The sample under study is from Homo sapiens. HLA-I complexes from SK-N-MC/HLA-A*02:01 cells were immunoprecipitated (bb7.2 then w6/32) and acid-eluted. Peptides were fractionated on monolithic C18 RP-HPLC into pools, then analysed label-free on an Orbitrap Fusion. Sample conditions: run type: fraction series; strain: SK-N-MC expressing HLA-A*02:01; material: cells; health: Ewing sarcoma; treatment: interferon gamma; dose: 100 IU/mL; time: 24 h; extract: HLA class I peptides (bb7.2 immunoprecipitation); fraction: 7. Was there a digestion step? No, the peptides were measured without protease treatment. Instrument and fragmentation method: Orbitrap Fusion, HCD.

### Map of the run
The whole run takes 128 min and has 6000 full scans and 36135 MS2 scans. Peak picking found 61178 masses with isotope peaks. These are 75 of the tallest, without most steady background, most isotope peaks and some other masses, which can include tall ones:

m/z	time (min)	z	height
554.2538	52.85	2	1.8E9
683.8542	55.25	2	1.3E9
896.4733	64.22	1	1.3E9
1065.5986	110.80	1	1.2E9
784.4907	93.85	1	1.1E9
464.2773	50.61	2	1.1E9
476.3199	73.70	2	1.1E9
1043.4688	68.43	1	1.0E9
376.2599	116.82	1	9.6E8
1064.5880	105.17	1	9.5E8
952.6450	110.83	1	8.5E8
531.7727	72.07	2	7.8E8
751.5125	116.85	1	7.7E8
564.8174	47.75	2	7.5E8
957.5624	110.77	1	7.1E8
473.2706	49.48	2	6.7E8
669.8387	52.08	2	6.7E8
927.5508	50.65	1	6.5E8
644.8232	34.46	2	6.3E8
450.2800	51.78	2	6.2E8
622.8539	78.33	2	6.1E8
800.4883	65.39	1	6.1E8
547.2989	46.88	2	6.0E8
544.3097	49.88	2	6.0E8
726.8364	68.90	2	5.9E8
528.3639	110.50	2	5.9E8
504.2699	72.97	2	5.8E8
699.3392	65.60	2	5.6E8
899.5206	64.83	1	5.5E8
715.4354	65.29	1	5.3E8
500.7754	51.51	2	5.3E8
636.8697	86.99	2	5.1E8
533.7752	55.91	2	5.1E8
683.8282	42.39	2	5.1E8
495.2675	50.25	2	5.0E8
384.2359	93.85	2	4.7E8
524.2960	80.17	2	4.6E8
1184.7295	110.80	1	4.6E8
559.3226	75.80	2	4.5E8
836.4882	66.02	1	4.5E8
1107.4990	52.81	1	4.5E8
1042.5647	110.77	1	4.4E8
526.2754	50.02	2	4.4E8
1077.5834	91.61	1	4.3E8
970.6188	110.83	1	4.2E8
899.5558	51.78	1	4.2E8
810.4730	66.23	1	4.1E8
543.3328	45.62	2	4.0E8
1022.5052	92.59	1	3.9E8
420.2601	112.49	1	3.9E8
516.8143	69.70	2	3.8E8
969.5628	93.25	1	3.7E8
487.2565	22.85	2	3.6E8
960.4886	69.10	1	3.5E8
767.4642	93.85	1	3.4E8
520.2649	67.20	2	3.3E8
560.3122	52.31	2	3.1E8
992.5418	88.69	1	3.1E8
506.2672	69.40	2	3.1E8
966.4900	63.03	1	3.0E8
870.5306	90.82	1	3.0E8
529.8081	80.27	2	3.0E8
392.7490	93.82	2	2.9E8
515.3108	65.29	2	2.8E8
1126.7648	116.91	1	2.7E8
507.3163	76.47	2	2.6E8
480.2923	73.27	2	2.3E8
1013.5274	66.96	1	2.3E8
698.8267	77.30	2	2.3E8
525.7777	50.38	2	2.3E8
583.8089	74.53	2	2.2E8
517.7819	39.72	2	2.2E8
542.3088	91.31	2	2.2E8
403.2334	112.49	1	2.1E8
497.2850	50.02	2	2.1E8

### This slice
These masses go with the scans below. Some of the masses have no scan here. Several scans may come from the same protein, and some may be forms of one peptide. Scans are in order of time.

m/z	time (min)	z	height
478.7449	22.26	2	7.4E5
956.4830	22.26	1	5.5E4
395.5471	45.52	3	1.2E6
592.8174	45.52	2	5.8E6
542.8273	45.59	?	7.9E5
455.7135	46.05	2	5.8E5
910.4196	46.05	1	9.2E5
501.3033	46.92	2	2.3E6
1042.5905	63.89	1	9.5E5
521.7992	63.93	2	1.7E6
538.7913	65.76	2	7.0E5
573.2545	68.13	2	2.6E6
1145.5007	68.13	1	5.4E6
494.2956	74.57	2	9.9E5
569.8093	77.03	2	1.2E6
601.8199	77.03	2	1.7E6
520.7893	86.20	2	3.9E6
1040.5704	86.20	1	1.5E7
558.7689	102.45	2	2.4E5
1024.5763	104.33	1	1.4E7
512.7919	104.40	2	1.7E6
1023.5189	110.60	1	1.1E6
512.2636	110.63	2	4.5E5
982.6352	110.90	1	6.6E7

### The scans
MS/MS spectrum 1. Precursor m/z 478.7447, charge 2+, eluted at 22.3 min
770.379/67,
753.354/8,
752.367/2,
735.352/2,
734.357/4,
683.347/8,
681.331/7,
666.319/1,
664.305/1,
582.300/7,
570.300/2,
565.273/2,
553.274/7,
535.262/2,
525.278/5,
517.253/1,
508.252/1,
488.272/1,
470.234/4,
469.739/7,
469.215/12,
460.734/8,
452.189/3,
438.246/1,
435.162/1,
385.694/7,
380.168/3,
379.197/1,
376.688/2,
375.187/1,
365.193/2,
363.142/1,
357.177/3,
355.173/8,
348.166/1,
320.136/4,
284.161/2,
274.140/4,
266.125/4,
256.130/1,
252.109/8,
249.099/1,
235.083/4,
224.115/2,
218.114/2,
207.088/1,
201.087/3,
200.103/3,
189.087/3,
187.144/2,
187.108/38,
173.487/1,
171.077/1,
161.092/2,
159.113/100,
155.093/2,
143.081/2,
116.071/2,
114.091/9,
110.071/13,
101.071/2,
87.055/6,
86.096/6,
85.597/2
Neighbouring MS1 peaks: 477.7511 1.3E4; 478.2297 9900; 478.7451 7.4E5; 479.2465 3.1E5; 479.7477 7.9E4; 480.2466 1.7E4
Assignment: SVSTINHQA (0.99)
Protein: Guanylate-binding protein 4 (GBP4, Q96PP9)
Fragment assignments: a2 159.113 | y7 770.379 | b2 187.108 | imm H 110.071 | y4 469.215 | y3 355.173 | y6 683.347 | internal NH 252.109 | y7-NH3 753.354 | y5 582.300 | y7^2 385.694 | p-H2O^2 469.739 | imm L/I 86.096 | imm N 87.055 | internal HQ 266.125 | b3 274.140 | p-NH3^2 470.234 | y2-H2O 200.103 | y2-NH3 201.087 | y4-NH3 452.189 | b4-H2O 357.177 | internal ST 189.087 | internal NHQ 380.168 | y7-H2O 752.367 | y2 218.114 | internal ST-CO 161.092 | internal INH 365.193 | y7-H2O^2 376.688 | y5-NH3 565.273 | imm Q 101.071 | internal NH-CO 224.115 | y6-NH3 666.319 | b3-H2O 256.130 | b4 375.187 | b5 488.272 | internal ST-H2O 171.077

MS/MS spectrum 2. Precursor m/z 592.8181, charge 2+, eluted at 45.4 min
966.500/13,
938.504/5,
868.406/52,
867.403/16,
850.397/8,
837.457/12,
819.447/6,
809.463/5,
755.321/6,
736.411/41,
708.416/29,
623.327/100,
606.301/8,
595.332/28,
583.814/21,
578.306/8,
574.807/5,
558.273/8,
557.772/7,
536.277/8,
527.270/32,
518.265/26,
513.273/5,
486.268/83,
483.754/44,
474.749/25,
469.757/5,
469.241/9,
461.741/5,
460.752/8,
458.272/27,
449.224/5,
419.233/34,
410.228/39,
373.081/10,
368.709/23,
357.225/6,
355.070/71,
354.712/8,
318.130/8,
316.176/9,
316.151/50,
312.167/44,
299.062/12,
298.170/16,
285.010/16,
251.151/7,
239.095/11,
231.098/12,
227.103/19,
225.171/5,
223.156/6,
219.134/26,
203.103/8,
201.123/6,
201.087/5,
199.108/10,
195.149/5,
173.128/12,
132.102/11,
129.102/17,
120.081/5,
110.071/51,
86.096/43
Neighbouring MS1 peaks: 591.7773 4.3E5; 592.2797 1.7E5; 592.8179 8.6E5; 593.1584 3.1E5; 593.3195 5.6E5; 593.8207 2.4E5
Assignment: RLSEHLTESI (0.99)
Protein: Guanylate-binding protein 4 (GBP4, Q96PP9)
Fragment assignments: b5 623.327 | b4 486.268 | imm H 110.071 | b8^2 483.754 | b5^2 312.167 | imm L/I 86.096 | b6 736.411 | b7-H2O^2 410.228 | b7^2 419.233 | b9^2 527.270 | a6 708.416 | a5 595.332 | a4 458.272 | y2 219.134 | b9-H2O^2 518.265 | b8-H2O^2 474.749 | b6^2 368.709 | p-H2O^2 583.814 | b8 966.500 | internal TE 231.098 | b7 837.457 | y1 132.102 | b4-NH3 469.241 | internal TES 318.130 | b5-NH3 606.301 | internal TE-CO 203.103 | internal HL 251.151 | y2-H2O 201.123 | b7-H2O 819.447 | b3 357.225 | internal HL-CO 223.156 | y4 449.224 | a7 809.463 | a8 938.504

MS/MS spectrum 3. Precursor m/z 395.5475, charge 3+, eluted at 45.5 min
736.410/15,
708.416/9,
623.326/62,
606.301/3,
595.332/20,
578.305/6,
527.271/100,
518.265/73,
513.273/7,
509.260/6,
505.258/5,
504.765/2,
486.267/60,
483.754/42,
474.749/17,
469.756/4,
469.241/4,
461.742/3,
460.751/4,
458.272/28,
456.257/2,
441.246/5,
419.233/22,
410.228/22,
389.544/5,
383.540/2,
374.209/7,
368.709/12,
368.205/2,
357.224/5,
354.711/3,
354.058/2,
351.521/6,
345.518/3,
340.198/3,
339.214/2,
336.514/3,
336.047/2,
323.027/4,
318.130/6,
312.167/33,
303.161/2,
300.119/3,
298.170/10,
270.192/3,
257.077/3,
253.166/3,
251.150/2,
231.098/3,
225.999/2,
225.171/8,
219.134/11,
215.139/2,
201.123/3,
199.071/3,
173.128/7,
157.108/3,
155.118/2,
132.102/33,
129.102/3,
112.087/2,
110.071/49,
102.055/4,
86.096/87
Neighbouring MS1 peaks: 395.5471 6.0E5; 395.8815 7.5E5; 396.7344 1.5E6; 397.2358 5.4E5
The same neutral mass as scan 2, in a different charge state and at about the same time. Recurring here: that scan's b5^2, b6, b6^2, b7^2, b8^2, b9^2, y1 and y2.
Assignment: RLSEHLTESI (0.99)
Protein: Guanylate-binding protein 4 (GBP4, Q96PP9)
Fragment assignments: b9^2 527.271 | imm L/I 86.096 | b9-H2O^2 518.265 | b5 623.326 | b4 486.267 | imm H 110.071 | b8^2 483.754 | b5^2 312.167 | y1 132.102 | a4 458.272 | b7-H2O^2 410.228 | b7^2 419.233 | a5 595.332 | b8-H2O^2 474.749 | b6 736.410 | b6^2 368.709 | y2 219.134 | a6 708.416 | internal TES 318.130 | b3 357.224 | p-H2O^3 389.544 | imm E 102.055 | b4-NH3 469.241 | b5-NH3 606.301 | internal TES-H2O 300.119 | b2 270.192 | y2-H2O 201.123 | internal TE 231.098 | b2-NH3 253.166 | b3-NH3 340.198 | imm R-NH3 112.087 | internal LT 215.139 | b3-H2O 339.214 | internal HL 251.150 | b5-H2O^2 303.161

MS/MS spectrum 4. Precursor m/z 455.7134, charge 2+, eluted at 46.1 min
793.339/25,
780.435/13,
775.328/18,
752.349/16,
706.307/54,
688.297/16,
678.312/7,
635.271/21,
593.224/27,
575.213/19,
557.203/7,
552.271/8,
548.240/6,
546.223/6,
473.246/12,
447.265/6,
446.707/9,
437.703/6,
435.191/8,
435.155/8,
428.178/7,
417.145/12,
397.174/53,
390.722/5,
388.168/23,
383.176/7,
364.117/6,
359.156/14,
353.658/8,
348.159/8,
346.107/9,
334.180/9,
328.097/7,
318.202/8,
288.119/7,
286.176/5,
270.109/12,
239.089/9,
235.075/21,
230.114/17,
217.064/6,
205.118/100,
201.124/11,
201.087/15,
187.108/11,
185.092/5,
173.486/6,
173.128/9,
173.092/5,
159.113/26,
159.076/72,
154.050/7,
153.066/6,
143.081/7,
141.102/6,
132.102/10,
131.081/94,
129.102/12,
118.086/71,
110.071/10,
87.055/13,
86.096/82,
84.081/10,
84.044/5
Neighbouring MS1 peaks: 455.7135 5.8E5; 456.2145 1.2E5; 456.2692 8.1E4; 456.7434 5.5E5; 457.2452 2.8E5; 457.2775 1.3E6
Assignment: SAAESM[Oxidation]ISV (0.99)
Protein: WD repeat-containing protein 19 (WDR19, Q8NEZ3)
Fragment assignments: y2 205.118 | a2 131.081 | imm L/I 86.096 | b2 159.076 | y1 118.086 | b7 706.307 | b6 593.224 | b8 793.339 | internal SM[Oxidation] 235.075 | b6-H2O 575.213 | b8-H2O 775.328 | b3 230.114 | y7 752.349 | b7-H2O 688.297 | internal AE 201.087 | b4 359.156 | internal AES-H2O 270.109 | y2-H2O 187.108 | internal IS 201.124 | p-H2O^2 446.707 | internal IS-CO 173.128 | internal ESM[Oxidation]-H2O 346.107 | internal SM[Oxidation]IS 435.191 | internal SM[Oxidation]I 348.159 | y5 552.271 | y3 318.202 | internal AESM[Oxidation] 435.155 | internal AA 143.081 | b5-H2O 428.178 | a7 678.312 | internal AES 288.119 | internal SM[Oxidation]-H2O 217.064 | internal ESM[Oxidation] 364.117 | imm E-H2O 84.044 | internal AE-CO 173.092

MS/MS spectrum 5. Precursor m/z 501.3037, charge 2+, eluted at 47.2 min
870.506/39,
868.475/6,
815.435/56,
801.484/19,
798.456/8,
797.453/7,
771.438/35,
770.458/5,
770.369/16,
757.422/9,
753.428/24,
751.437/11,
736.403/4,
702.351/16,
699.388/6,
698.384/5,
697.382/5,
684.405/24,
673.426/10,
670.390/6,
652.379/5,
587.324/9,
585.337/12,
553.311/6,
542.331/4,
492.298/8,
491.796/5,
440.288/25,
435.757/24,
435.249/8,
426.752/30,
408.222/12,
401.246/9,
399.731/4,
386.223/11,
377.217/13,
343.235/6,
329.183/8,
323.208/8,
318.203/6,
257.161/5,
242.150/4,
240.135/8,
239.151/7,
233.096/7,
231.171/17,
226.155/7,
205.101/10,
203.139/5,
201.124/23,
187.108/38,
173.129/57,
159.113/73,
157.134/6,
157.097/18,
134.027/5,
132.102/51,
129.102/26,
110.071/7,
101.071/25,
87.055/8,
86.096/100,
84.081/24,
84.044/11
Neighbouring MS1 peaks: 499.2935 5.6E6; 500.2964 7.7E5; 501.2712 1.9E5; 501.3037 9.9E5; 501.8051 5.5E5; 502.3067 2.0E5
Assignment: SLQKQVSVL (0.99)
Protein: Protein bicaudal D homolog 2 (BICD2, Q8TD16)
Fragment assignments: imm L/I 86.096 | internal VS-CO 159.113 | a2 173.129 | y1 132.102 | b8 870.506 | internal VS 187.108 | b7 771.438 | b8-H2O^2 426.752 | imm Q 101.071 | b6 684.405 | b7-H2O 753.428 | imm K-NH3 84.081 | b8^2 435.757 | b2 201.124 | y7 801.484 | y2 231.171 | b7-H2O^2 377.217 | b5 585.337 | imm Q-NH3 84.044 | b7^2 386.223 | y6 673.426 | y7^2 401.246 | b3 329.183 | p-H2O^2 492.298 | y3 318.203 | internal QK 257.161 | internal LQ 242.150

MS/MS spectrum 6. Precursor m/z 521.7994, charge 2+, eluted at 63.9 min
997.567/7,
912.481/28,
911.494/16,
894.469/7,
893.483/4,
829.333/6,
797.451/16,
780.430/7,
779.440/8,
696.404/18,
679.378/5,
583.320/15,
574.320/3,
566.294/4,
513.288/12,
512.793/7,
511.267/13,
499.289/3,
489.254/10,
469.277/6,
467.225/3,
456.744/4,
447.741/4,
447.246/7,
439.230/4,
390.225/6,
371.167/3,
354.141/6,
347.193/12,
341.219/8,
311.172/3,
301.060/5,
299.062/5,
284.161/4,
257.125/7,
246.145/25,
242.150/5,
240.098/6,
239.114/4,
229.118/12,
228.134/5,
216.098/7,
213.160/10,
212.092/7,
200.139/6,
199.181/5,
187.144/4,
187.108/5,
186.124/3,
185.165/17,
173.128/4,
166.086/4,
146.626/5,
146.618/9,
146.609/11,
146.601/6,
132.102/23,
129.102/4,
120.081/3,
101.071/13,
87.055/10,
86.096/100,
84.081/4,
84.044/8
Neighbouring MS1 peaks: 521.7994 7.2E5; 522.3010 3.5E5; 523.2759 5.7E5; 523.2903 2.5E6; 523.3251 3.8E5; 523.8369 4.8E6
Assignment: VLQQNLTNI (0.99)
Protein: Exocyst complex component 4 (EXOC4, Q96A65)
Fragment assignments: imm L/I 86.096 | y2 246.145 | y1 132.102 | b6 696.404 | a2 185.165 | b7 797.451 | b8 911.494 | b5 583.320 | imm Q 101.071 | p-NH3^2 513.288 | y2-NH3 229.118 | y3 347.193 | imm N 87.055 | b2 213.160 | imm Q-NH3 84.044 | b7-H2O 779.440 | b3 341.219 | p-H2O^2 512.793 | b8-NH3 894.469 | internal TN 216.098 | b7-NH3 780.430 | internal QQ 257.125 | b4 469.277 | internal LQ 242.150 | b6-NH3 679.378 | y2-H2O 228.134 | b5-NH3 566.294 | b8-H2O 893.483 | y5 574.320 | internal QQN 371.167

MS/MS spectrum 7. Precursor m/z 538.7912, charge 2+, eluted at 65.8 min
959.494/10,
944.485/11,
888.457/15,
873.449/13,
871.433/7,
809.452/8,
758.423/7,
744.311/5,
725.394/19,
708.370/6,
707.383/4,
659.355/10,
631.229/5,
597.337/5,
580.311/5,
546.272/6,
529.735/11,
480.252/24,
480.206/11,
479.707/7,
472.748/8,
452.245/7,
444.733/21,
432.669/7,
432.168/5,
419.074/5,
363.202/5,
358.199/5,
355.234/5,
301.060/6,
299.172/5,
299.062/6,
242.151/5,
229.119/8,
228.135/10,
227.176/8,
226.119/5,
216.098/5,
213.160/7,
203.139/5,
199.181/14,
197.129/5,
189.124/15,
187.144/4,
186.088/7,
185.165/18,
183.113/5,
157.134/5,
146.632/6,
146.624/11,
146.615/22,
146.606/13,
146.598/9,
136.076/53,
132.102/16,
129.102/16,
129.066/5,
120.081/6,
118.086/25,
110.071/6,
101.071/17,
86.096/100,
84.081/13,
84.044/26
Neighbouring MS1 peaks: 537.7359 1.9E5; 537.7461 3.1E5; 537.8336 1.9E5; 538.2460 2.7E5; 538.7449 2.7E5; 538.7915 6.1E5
Assignment: QLLNQQYAV (0.99)
Protein: DNA-binding protein SATB1 (SATB1, Q01826)
Fragment assignments: imm L/I 86.096 | imm Y 136.076 | imm Q-NH3 84.044 | y1 118.086 | b6 725.394 | a1 101.071 | b7 888.457 | y2 189.124 | internal LL-CO 199.181 | internal LN 228.135 | b8 959.494 | internal LL 227.176 | b7-NH3 871.433 | b6-NH3 708.370 | b5 597.337 | b2 242.151 | b3 355.234 | b5-NH3 580.311 | b6-H2O 707.383

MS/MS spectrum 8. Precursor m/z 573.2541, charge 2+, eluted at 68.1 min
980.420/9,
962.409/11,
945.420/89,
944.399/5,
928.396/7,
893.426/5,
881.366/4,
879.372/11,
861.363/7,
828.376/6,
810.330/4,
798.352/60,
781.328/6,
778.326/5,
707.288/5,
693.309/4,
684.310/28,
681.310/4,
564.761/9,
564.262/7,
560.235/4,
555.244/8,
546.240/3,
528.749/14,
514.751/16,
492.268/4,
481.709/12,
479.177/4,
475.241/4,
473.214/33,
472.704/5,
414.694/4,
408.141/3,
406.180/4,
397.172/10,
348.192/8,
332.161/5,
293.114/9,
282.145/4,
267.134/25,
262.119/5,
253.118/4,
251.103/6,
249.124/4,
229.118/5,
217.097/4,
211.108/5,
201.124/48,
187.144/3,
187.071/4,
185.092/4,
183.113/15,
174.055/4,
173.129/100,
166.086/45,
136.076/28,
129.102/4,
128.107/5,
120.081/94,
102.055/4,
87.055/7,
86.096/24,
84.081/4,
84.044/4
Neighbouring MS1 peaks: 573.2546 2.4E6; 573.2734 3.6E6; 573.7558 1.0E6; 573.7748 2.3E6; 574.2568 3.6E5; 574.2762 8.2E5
Assignment: EVADYEATTF (0.99)
Protein: Translocon-associated protein subunit gamma (SSR3, Q9UNL2)
Fragment assignments: imm F 120.081 | a2 201.124 | y1 166.086 | imm Y 136.076 | y2 267.134 | b8 879.372 | b9-H2O 962.409 | b4-H2O 397.172 | b9 980.420 | b8-H2O 861.363 | b2-H2O 211.108 | b7 778.326 | b2 229.118 | b6 707.288 | b3-H2O 282.145 | internal ADYE 479.177 | a1 102.055 | imm E-H2O 84.044 | y2-H2O 249.124 | b5-H2O 560.235 | internal DYE 408.141

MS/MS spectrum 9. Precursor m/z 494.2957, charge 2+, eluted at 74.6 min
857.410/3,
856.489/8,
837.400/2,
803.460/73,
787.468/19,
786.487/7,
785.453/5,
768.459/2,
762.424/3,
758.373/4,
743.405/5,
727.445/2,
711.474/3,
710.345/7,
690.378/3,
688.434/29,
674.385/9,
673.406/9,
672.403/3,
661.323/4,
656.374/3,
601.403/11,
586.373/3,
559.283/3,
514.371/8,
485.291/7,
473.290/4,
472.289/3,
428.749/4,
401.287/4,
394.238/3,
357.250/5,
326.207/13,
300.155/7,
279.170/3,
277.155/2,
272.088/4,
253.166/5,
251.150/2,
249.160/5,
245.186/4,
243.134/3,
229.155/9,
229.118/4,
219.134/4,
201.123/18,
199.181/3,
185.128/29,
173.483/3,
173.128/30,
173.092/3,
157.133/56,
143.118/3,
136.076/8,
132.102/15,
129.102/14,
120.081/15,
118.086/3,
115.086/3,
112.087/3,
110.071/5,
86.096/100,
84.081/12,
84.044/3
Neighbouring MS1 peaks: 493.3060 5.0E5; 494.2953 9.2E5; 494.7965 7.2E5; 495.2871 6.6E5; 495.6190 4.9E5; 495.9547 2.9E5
Assignment: ALDSSLRLL (0.99)
Protein: Serine/threonine-protein kinase 11-interacting protein (STK11IP, Q8N1F8)
Fragment assignments: imm L/I 86.096 | y7 803.460 | a2 157.133 | internal SL-CO 173.128 | y6 688.434 | b2 185.128 | internal SL 201.123 | y1 132.102 | y5 601.403 | b8 856.489 | y4 514.371 | p-H2O^2 485.291 | b3 300.155 | y7-H2O 785.453 | b7 743.405 | y3 401.287 | internal LD 229.118 | b8^2 428.749 | y2 245.186 | imm R-NH3 112.087

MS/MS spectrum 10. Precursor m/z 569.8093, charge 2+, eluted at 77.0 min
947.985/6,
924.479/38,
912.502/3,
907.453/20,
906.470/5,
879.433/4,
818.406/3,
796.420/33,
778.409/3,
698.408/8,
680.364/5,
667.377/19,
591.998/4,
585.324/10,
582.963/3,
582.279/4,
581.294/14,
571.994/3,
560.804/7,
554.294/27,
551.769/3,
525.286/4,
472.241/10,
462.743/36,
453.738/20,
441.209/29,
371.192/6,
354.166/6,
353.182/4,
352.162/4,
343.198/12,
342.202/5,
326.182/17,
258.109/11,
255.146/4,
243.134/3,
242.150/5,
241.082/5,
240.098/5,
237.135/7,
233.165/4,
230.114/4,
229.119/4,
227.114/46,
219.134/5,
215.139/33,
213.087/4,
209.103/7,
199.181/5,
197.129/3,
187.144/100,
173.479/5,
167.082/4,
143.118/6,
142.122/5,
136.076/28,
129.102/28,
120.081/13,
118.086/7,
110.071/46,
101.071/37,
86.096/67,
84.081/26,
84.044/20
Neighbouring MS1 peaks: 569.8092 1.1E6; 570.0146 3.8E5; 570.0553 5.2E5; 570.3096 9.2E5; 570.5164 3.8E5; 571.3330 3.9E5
Assignment: TLQELLDVHA (0.99)
Protein: Guanylate-binding protein 4 (GBP4, Q96PP9) (or a close relative)
Fragment assignments: a2 187.144 | imm L/I 86.096 | y2 227.114 | imm H 110.071 | y8 924.479 | imm Q 101.071 | y8^2 462.743 | b2 215.139 | y7 796.420 | y4 441.209 | y5 554.294 | y8-H2O^2 453.738 | y8-NH3 907.453 | imm E-H2O 84.044 | y6 667.377 | y3 326.182 | b3 343.198 | internal QE 258.109 | b5 585.324 | b4 472.241 | b6 698.408 | internal VH 237.135 | y2-H2O 209.103 | p-H2O^2 560.804 | internal LQE 371.192 | internal LLD 342.202 | internal QE-H2O 240.098 | internal LQ 242.150 | y8-H2O 906.470 | internal QE-CO 230.114 | internal LD 229.119 | b9^2 525.286 | internal LQE-H2O 353.182 | internal DVH 352.162 | y7-H2O 778.409 | b2-H2O 197.129 | b8 912.502 | internal EL 243.134

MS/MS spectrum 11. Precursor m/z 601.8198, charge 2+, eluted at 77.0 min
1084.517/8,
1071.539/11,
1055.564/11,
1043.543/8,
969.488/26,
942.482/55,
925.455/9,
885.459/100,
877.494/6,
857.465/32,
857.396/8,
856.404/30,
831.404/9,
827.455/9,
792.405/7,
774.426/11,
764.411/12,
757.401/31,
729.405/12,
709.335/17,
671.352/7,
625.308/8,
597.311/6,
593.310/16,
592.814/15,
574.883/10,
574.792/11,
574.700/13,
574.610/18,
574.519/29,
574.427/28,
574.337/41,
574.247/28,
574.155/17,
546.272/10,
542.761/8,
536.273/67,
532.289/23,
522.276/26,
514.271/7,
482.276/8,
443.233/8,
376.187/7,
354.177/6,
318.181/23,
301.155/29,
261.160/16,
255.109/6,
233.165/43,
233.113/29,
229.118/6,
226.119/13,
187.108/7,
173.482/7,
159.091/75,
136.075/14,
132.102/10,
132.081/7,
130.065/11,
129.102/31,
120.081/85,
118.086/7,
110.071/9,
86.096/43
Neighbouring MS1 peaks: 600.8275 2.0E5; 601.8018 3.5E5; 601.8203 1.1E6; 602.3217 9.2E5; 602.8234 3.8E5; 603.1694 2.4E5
Assignment: FLDRPQQWL (0.99)
Protein: Dipeptidyl peptidase 9 (DPP9, Q86TI2)
Fragment assignments: b7 885.459 | imm F 120.081 | imm W 159.091 | b8^2 536.273 | y7 942.482 | imm L/I 86.096 | a2 233.165 | a7 857.465 | b6 757.401 | y2 318.181 | b4 532.289 | b2 261.160 | p-NH3^2 593.310 | p-H2O^2 592.814 | internal PQ 226.119 | a6 729.405 | b8 1071.539 | y8 1055.564 | y1 132.102 | y6 827.455 | y7-NH3 925.455 | a8 1043.543 | b7^2 443.233 | internal LDRP 482.276 | y5 671.352 | b3 376.187 | internal PQQ 354.177 | internal LD 229.118
Likely also present: RM[Oxidation]IEYFIDV (2+), giving y1 118.086 | y2 233.113 | b4 546.272 | b5 709.335 | b6 856.404 | b7 969.488 | b8 1084.517

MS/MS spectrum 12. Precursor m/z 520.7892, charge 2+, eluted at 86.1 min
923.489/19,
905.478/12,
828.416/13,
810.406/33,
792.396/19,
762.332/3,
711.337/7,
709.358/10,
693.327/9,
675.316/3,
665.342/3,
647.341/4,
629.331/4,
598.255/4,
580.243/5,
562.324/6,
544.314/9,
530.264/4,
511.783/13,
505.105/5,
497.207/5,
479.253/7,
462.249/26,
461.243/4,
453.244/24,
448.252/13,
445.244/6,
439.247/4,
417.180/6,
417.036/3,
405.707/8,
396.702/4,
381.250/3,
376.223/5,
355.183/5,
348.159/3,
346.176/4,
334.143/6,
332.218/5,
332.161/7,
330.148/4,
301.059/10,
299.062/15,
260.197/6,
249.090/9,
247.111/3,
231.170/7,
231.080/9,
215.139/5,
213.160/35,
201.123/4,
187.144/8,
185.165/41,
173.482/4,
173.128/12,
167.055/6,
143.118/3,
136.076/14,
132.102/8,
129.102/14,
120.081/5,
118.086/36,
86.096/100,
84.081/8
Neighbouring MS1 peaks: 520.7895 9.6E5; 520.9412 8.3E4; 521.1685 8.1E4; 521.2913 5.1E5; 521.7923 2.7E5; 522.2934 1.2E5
Assignment: VLYSVM[Oxidation]TLV (0.99)
Protein: Translocon-associated protein subunit gamma (SSR3, Q9UNL2)
Fragment assignments: imm L/I 86.096 | a2 185.165 | y1 118.086 | b2 213.160 | b7 810.406 | b8 923.489 | b7-H2O 792.396 | imm Y 136.076 | y7 828.416 | p-H2O^2 511.783 | b8-H2O 905.478 | b6 709.358 | internal M[Oxidation]T-H2O 231.080 | internal M[Oxidation]T 249.090 | b5-H2O 544.314 | internal TL-CO 187.144 | y2 231.170 | y4 479.253 | b5 562.324 | b4-H2O 445.244 | internal SVM[Oxidation] 334.143 | internal TL 215.139 | y3 332.218 | internal YSVM[Oxidation] 497.207 | b3 376.223 | internal VM[Oxidation]T-H2O 330.148 | y6-H2O 647.341 | y4-H2O 461.243 | internal VM[Oxidation]T 348.159 | internal VM[Oxidation] 247.111

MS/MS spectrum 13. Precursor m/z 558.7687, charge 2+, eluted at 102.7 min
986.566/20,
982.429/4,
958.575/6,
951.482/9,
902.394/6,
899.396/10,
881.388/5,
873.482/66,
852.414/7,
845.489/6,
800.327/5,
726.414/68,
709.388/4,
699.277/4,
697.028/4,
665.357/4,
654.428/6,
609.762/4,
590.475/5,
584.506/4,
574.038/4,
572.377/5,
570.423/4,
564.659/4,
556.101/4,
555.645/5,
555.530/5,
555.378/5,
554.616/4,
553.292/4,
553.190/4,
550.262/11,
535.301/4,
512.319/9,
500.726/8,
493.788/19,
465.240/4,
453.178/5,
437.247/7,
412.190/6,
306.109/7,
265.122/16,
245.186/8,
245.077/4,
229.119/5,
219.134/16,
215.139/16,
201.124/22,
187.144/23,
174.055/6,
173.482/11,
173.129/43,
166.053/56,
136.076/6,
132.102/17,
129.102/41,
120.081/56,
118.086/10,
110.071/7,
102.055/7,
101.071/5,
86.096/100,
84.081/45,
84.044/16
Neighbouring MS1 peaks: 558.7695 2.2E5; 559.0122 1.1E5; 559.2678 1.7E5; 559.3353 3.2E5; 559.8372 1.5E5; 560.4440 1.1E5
Assignment: TLVEDFFVM[Oxidation] (0.99)
Protein: Glycerol-3-phosphate acyltransferase 1, mitochondrial (GPAM, Q9HCL2)
Fragment assignments: imm L/I 86.096 | y1 166.053 | imm F 120.081 | a2 187.144 | y2-CH4SO 201.124 | imm E-H2O 84.044 | y2 265.122 | b2 215.139 | b8 951.482 | imm E 102.055 | b7 852.414 | y3 412.190 | y7 902.394

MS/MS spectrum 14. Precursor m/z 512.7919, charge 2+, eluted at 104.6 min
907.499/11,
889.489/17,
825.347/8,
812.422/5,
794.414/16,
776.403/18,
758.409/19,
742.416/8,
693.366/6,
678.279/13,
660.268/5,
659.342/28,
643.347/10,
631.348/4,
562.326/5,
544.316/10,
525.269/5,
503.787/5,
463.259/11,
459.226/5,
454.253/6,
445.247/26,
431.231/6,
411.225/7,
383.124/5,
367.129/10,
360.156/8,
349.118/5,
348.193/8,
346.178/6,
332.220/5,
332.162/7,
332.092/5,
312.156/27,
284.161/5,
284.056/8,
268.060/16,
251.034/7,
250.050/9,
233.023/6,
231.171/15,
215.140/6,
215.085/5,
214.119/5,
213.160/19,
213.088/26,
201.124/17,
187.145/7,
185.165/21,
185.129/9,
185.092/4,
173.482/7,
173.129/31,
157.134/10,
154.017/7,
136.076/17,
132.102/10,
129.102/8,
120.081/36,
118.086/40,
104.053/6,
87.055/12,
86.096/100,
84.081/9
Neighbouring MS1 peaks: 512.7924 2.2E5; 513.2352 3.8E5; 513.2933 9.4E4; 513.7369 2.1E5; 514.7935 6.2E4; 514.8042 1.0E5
Compared with scan 12, this peptide measures about 15.99 Da lighter. The peaks in common include scan 12's b2, b5, y1, y2 and y3. Shifted by that mass: that scan's b6 to 693.366, b7 to 794.414, b8 to 907.499, y7 to 812.422.
Assignment: VLYSVMTLV (0.99)
Protein: Translocon-associated protein subunit gamma (SSR3, Q9UNL2)
Fragment assignments: imm L/I 86.096 | y1 118.086 | b4-H2O 445.247 | a2 185.165 | b2 213.160 | b7-H2O 776.403 | imm Y 136.076 | b8-H2O 889.489 | b7 794.414 | y2 231.171 | b4 463.259 | b8 907.499 | b5-H2O 544.316 | internal TL-CO 187.145 | imm M 104.053 | internal MTL 346.178 | internal TL 215.140 | b6 693.366 | p-H2O^2 503.787 | y3 332.220 | b5 562.326 | y7 812.422 | y6-H2O 631.348

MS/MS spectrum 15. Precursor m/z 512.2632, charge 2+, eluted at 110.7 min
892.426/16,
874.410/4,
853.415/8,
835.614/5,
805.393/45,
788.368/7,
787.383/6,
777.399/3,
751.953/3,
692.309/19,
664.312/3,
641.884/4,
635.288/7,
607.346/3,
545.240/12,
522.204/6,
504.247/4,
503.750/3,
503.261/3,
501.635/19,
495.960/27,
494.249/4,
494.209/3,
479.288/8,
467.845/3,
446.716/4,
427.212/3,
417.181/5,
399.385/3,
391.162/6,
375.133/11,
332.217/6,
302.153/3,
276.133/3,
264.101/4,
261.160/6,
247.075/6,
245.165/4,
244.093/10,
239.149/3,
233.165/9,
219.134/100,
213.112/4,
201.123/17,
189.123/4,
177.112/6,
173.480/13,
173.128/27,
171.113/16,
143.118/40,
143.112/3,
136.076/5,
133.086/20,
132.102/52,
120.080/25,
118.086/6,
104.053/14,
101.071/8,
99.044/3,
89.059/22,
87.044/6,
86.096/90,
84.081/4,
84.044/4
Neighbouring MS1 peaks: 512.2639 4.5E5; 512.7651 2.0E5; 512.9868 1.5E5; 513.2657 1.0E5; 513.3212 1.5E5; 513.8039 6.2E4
Assignment: GIMDQFISL (0.99)
Protein: Galactokinase (GALK1, P51570)
Fragment assignments: y2 219.134 | imm L/I 86.096 | y1 132.102 | b7 805.393 | a2 143.118 | imm F 120.080 | b6 692.309 | y2-H2O 201.123 | b2 171.113 | b8 892.426 | imm M 104.053 | b5 545.240 | internal MDQ 375.133 | internal DQ 244.093 | internal FI-CO 233.165 | y4 479.288 | y7 853.415 | imm Q 101.071 | b7-NH3 788.368 | y3 332.217 | internal DQF 391.162 | b7-H2O 787.383 | internal FI 261.160 | internal MD 247.075 | internal MDQF 522.204 | b4 417.181 | imm Q-NH3 84.044 | b8-H2O 874.410 | internal DQFI 504.247 | p-H2O^2 503.261 | internal QF 276.133 | p-NH3^2 503.750 | a7 777.399 | y5 607.346 | a6 664.312 | b3 302.153

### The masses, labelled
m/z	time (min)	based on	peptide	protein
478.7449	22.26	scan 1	SVSTINHQA	GBP4
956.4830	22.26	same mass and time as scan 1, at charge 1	SVSTINHQA	GBP4
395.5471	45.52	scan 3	RLSEHLTESI	GBP4
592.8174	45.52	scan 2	RLSEHLTESI	GBP4
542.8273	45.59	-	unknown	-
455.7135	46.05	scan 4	SAAESM[Oxidation]ISV	WDR19
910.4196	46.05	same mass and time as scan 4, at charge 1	SAAESM[Oxidation]ISV	WDR19
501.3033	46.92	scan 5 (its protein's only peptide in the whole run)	SLQKQVSVL	BICD2 (rests on one peptide)
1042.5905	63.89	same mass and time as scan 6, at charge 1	VLQQNLTNI	EXOC4
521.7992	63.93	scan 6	VLQQNLTNI	EXOC4
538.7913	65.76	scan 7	QLLNQQYAV	SATB1
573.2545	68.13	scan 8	EVADYEATTF	SSR3
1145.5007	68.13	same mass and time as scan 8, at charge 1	EVADYEATTF	SSR3
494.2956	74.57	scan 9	ALDSSLRLL	STK11IP
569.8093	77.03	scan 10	TLQELLDVHA	GBP4 (or a close relative)
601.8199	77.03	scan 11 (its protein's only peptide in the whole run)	FLDRPQQWL	DPP9 (rests on one peptide)
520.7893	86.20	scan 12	VLYSVM[Oxidation]TLV	SSR3
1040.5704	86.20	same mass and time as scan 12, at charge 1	VLYSVM[Oxidation]TLV	SSR3
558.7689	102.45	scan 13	TLVEDFFVM[Oxidation]	GPAM
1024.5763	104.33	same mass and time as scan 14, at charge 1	VLYSVMTLV	SSR3
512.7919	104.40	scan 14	VLYSVMTLV	SSR3
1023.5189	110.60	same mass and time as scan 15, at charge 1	GIMDQFISL	GALK1
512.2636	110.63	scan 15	GIMDQFISL	GALK1
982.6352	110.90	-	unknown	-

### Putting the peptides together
- Scans 1, 2, 3 and 10: 3 peptides of Guanylate-binding protein 4 (GBP4, Q96PP9). These scans cover residues 145-153, 363-372 and 427-436 of its 640 residues. 1 of the peptides could also come from a close relative.
- Scans 8, 12 and 14: 2 peptides of Translocon-associated protein subunit gamma (SSR3, Q9UNL2). These scans cover residues 60-68 and 127-136 of its 185 residues.